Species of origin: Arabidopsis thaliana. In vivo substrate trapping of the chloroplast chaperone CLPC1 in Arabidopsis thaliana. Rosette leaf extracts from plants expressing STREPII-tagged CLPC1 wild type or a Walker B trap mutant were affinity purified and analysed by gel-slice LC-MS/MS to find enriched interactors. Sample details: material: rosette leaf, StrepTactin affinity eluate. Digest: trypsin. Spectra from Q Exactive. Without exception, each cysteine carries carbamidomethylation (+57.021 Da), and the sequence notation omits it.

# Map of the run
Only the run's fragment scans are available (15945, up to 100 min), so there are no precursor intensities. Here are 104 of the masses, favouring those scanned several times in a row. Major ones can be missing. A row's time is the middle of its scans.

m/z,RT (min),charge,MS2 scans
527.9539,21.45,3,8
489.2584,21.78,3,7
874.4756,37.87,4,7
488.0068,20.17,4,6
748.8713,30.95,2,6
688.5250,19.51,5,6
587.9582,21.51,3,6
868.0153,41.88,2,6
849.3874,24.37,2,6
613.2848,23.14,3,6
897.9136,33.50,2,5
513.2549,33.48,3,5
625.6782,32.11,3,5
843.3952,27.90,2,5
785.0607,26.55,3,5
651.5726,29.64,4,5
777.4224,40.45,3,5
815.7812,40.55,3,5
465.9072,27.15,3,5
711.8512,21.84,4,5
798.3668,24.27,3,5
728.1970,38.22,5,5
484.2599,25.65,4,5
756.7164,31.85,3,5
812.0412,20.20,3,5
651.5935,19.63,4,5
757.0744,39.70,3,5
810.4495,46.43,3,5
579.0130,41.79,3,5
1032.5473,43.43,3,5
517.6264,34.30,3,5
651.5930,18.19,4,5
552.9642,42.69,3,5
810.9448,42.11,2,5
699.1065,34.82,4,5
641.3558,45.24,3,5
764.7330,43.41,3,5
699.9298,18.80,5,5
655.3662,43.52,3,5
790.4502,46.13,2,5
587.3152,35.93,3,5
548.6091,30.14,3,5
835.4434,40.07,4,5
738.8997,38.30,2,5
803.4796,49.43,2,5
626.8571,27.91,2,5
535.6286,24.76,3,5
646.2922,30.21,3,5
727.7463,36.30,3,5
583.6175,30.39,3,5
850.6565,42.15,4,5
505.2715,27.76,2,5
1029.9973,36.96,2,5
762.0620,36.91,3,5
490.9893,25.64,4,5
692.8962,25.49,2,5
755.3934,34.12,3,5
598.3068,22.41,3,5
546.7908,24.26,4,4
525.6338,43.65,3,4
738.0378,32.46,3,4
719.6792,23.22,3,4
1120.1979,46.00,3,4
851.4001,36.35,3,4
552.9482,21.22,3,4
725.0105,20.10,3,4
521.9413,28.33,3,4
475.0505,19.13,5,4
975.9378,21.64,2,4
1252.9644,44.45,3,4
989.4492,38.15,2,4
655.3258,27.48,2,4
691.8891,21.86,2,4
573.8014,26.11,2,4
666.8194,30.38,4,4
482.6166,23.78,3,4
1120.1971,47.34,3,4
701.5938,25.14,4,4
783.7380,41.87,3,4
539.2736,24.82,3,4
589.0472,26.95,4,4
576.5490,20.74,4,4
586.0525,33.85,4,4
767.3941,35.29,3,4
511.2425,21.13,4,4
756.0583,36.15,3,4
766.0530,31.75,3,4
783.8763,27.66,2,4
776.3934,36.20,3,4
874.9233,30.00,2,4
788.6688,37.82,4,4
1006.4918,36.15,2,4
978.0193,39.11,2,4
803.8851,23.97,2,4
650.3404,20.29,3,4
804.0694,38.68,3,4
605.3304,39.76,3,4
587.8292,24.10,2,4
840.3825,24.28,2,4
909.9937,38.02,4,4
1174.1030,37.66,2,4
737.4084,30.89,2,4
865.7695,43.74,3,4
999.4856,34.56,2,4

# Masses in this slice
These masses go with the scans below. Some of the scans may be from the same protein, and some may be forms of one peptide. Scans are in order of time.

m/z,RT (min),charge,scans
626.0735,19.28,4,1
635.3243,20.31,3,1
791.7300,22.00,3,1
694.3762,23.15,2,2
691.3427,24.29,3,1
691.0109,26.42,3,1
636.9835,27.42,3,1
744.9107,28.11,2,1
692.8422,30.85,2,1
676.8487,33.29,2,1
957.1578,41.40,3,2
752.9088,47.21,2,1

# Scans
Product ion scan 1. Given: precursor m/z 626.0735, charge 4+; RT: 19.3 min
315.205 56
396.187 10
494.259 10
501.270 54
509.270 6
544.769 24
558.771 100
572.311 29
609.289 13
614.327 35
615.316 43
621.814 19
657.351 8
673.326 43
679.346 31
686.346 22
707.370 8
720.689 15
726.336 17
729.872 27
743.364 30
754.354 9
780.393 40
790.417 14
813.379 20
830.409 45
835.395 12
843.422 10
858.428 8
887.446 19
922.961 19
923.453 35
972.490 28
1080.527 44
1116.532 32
Annotation: 609.289: y9++; 673.326: y10++ +K; 729.872: y11++ +L; 780.393: y12++ +T; 887.446: y14++ +DV; 922.961: y15++ +A; 972.490: y16++ +V; 1080.527: y18++ +SE; 720.689: y18+++; 657.351: b6; 843.422: b8 +AD; 621.814: precursor-NH3++++
Proposed sequence: KNVSEVADVTLKQEDEQQERR (confidence 0.90)

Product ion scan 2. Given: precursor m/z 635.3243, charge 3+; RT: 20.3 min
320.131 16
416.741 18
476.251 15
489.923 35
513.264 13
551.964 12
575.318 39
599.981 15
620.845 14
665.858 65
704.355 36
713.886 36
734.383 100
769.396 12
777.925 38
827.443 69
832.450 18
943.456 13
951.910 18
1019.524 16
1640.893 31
Annotation: 476.251: y4; 575.318: y5 +V; 704.355: y6 +E; 832.450: y7 +K; 665.858: y13++; 734.383: y14++ +H; 827.443: y16++ +SV; 943.456: b10
Proposed sequence: SYSVHGAALGEKEVEATR (confidence 0.90)

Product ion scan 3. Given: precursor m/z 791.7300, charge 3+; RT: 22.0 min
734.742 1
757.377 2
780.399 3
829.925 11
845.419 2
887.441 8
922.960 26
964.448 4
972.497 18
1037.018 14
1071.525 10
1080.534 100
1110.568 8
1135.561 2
Compared with scan 1, the neutral mass is about 128.10 Da lighter. The peaks in common include that scan's y12++, y14++, y15++, y16++ and y18++.
Annotation: 845.419: y6; 780.399: y12++; 829.925: y13++ +V; 887.441: y14++ +D; 922.960: y15++ +A; 972.497: y16++ +V; 1037.018: y17++ +E; 1080.534: y18++ +S; 1071.525: y18-H2O++
Proposed sequence: NVSEVADVTLKQEDEQQERR (confidence 0.90)

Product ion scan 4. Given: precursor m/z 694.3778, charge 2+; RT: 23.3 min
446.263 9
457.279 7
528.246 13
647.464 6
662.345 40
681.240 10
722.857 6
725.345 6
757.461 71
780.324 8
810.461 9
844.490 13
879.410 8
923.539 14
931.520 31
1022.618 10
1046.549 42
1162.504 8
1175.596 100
Annotation: 757.461: y7; 844.490: y8 +S; 931.520: y9 +S; 1046.549: y10 +D; 1175.596: y11 +E
Proposed sequence: IVEDSSPTLVTAR (confidence 0.90)

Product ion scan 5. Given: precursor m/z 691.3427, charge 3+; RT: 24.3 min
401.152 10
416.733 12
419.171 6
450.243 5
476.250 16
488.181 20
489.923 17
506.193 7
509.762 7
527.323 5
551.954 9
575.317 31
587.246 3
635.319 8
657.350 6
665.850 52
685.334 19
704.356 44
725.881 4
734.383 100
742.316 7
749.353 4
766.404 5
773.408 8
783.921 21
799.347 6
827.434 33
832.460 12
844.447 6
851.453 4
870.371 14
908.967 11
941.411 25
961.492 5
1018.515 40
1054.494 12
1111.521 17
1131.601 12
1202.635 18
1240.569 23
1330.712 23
Against scan 2, the neutral mass is about 168.06 Da heavier. Shared peaks include scan 2's y4, y5, y6, y7, y13++, y14++ and y16++. Shifted by that mass: scan 2's b10 to 1111.521 (b12 here).
Annotation: 476.250: y4; 575.317: y5 +V; 704.356: y6 +E; 832.460: y7 +K; 416.733: y7++; 961.492: y8 +E; 1018.515: y9 +G; 509.762: y9++; 1131.601: y10 +L; 1202.635: y11 +A; 1330.712: y13 +GA; 665.850: y13++; 734.383: y14++ +H; 783.921: y15++ +V; 827.434: y16++ +S; 908.967: y17++ +Y; 635.319: y18+++ +S; 506.193: b5; 742.316: b7 +VH; 799.347: b8 +G; 870.371: b9 +A; 941.411: b10 +A; 1054.494: b11 +L; 1111.521: b12 +G; 1240.569: b13 +E; 749.353: b15++ +KE; 657.350: y13-NH3++; 725.881: y14-NH3++; 401.152: b4-H2O; 488.181: b5-H2O; 587.246: b6-H2O; 685.334: precursor-H2O+++
Proposed sequence: AN[Ammonia-loss]SYSVHGAALGEKEVEATR (confidence 0.70)

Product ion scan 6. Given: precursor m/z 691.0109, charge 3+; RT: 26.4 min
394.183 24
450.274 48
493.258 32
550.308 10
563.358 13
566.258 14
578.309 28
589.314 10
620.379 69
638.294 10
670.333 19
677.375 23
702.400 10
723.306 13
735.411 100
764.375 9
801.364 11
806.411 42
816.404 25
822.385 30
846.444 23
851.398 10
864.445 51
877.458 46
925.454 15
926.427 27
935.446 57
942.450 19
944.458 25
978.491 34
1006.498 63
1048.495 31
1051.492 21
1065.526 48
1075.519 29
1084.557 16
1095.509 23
Annotation: 450.274: y4; 563.358: y5 +I; 620.379: y6 +G; 735.411: y7 +N[Deamidated]; 864.445: y8 +E; 978.491: y9 +N; 1065.526: y10 +S; 578.309: b6; 677.375: b7 +V; 806.411: b8 +E; 877.458: b9 +A; 1006.498: b10 +E; 846.444: y8-H2O; 1048.495: y10-NH3; 935.446: y18-NH3++; 1075.519: b11-H2O; 550.308: a6; 394.183: NAAH internal
Proposed sequence: AINAAHVEAESNEN[Deamidated]GIGFVK (confidence 0.99)

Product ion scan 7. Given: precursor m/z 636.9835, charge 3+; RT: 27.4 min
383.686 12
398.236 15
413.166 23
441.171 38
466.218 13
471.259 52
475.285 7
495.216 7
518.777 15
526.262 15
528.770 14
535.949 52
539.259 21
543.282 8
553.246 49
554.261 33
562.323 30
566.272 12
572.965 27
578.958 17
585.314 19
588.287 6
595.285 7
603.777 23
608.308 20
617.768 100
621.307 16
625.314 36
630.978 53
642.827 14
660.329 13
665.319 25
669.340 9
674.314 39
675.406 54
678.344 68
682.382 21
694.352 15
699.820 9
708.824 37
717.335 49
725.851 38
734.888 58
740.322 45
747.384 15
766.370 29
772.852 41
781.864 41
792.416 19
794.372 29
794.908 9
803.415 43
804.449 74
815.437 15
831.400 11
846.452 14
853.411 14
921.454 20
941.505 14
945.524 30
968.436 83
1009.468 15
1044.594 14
Annotation: 475.285: y4; 562.323: y5 +S; 675.406: y6 +I; 804.449: y7 +E; 941.505: y8 +H; 471.259: y8++; 528.770: y9++ +D; 585.314: y10++ +L; 642.827: y11++ +D; 678.344: y12++ +A; 734.888: y13++ +L; 803.415: y14++ +H; 535.949: y14+++; 578.958: y15+++ +E; 441.171: b4; 554.261: b5 +L; 740.322: b7 +AD; 853.411: b8 +L; 968.436: b9 +D; 553.246: b10++ +H; 617.768: b11++ +E; 674.314: b12++ +I; 781.864: b14++ +SQ; 831.400: b15++ +V; 669.340: y12-H2O++; 794.908: y14-NH3++; 665.319: b12-H2O++; 708.824: b13-H2O++; 772.852: b14-H2O++; 526.262: a5; 630.978: precursor-H2O+++
Proposed sequence: SSEHLADLDHEISQVTK (confidence 0.99)

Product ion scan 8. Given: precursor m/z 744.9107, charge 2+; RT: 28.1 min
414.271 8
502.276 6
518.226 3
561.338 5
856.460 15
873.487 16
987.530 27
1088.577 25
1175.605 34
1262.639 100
Annotation: 414.271: y4; 561.338: y5 +F; 873.487: y8 +QPS; 987.530: y9 +N; 1088.577: y10 +T; 1175.605: y11 +S; 1262.639: y12 +S; 856.460: y8-NH3
Proposed sequence: LLSSTNQPSFLGPK (confidence 0.99)

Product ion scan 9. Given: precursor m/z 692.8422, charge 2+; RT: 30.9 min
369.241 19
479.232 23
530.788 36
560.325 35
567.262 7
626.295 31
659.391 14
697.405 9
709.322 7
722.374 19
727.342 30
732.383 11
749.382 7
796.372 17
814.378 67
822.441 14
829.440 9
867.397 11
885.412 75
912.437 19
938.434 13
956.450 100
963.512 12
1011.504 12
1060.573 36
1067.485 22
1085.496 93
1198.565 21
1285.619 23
Annotation: 479.232: y4; 626.295: y5 +F; 727.342: y6 +T; 814.378: y7 +S; 885.412: y8 +A; 956.450: y9 +A; 1085.496: y10 +E; 1198.565: y11 +I; 1285.619: y12 +S; 709.322: y6-H2O; 796.372: y7-H2O; 867.397: y8-H2O; 938.434: y9-H2O; 1067.485: y10-H2O
Proposed sequence: VSIEAASTFGW[Dioxidation]GK (confidence 0.85)

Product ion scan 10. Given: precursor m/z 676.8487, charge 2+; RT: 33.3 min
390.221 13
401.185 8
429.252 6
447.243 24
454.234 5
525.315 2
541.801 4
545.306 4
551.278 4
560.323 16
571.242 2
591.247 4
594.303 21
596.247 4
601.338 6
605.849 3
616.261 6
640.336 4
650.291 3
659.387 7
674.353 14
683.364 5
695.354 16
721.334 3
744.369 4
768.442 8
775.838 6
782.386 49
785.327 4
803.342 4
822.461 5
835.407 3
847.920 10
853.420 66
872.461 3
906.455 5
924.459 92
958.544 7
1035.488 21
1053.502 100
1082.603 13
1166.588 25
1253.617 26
Compared with scan 9, this peptide measures about 31.99 Da lighter. Moved by the same mass: that scan's y4 to 447.243, y5 to 594.303, y6 to 695.354, y7 to 782.386, y8 to 853.420.
Annotation: 390.221: y3 +WGK; 447.243: y4 +G; 594.303: y5 +F; 695.354: y6 +T; 782.386: y7 +S; 853.420: y8 +A; 924.459: y9 +A; 1053.502: y10 +E; 1166.588: y11 +I; 1253.617: y12 +S; 906.455: b9; 835.407: y8-H2O; 1035.488: y10-H2O; 640.336: b7-H2O
Proposed sequence: VSIEAASTFGWGK (confidence 0.99)

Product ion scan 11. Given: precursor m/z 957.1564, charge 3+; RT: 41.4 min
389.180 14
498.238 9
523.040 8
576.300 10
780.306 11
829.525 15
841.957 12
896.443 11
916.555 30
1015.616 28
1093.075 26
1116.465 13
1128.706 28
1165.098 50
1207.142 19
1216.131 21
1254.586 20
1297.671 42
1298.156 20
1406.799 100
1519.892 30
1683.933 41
Annotation: 829.525: y8; 916.555: y9 +S; 1015.616: y10 +V; 1128.706: y11 +L; 1406.799: y13 +YD; 1519.892: y14 +I; 841.957: y15++ +Y; 1093.075: y20++; 1165.098: y22++ +GS
Proposed sequence: YIYTGSNDSSVYIYDLVSGDKVAVLK (confidence 0.90)

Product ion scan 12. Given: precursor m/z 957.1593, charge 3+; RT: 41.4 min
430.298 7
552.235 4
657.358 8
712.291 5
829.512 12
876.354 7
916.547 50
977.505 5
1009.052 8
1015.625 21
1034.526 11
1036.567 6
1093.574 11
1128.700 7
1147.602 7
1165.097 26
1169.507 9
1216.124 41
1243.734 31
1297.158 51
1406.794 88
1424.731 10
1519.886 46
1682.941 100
The same precursor as scan 11 and at about the same time. Shared peaks include scan 11's y8, y9, y10, y11, y13, y14 and y22++.
Annotation: 430.298: y4; 829.512: y8; 916.547: y9 +S; 1015.625: y10 +V; 1128.700: y11 +L; 1243.734: y12 +D; 1406.794: y13 +Y; 1519.886: y14 +I; 1682.941: y15 +Y; 1165.097: y22++; 1297.158: y24++ +YT; 1169.507: b11-H2O
Proposed sequence: YIYTGSNDSSVYIYDLVSGDKVAVLK (confidence 0.90)

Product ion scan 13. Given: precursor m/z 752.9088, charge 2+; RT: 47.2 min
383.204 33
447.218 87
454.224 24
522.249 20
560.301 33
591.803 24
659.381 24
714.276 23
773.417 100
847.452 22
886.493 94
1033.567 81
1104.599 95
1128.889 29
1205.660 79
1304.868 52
Annotation: 447.218: y4; 560.301: y5 +L; 659.381: y6 +V; 773.417: y7 +N; 886.493: y8 +L; 1033.567: y9 +F; 1104.599: y10 +A; 1205.660: y11 +T; 454.224: b5-H2O
Proposed sequence: DLATAFLNVLGNEK (confidence 0.99)

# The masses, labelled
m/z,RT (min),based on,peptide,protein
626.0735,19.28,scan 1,KNVSEVADVTLKQEDEQQERR,FUM2
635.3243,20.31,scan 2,SYSVHGAALGEKEVEATR,TKL-1 (or a close relative)
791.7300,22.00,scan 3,NVSEVADVTLKQEDEQQERR,FUM2
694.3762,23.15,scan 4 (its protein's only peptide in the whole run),IVEDSSPTLVTAR,PUX10 (rests on one peptide)
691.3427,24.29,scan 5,AN[Ammonia-loss]SYSVHGAALGEKEVEATR (uncertain),"TKL-1 (or a close relative), if the peptide is right"
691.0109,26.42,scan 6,AINAAHVEAESNEN[Deamidated]GIGFVK,PFK7
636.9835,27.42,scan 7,SSEHLADLDHEISQVTK,T4I9.10
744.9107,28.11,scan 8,LLSSTNQPSFLGPK,PFK7 (or a close relative)
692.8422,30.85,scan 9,VSIEAASTFGW[Dioxidation]GK,TKL-1
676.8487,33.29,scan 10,VSIEAASTFGWGK,TKL-1
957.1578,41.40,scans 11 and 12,YIYTGSNDSSVYIYDLVSGDKVAVLK,T4I9.10
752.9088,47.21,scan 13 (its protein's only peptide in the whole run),DLATAFLNVLGNEK,CSP41B (rests on one peptide)

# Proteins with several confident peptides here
- Scans 1 and 3: 2 peptides of Fumarate hydratase 2 (FUM2, Q9FI53). These scans cover residues 13-33 of its 499 residues.
- Scans 2, 9 and 10: 2 peptides of Transketolase-1, chloroplastic (TKL-1, Q8RWV0). These scans cover residues 336-353 and 687-699 of its 741 residues. 1 of the peptides could also come from a close relative. Scan 5 may belong here too.
- Scans 6 and 8: 2 peptides of ATP-dependent 6-phosphofructokinase 7 (PFK7, Q9C5J7). These scans cover residues 242-261 and 441-454 of its 485 residues. 1 of the peptides could also come from a close relative.
- Scans 7, 11 and 12: 2 peptides of LEC14B homolog (T4I9.10, Q9ZT99). These scans cover residues 107-123 and 477-502 of its 555 residues.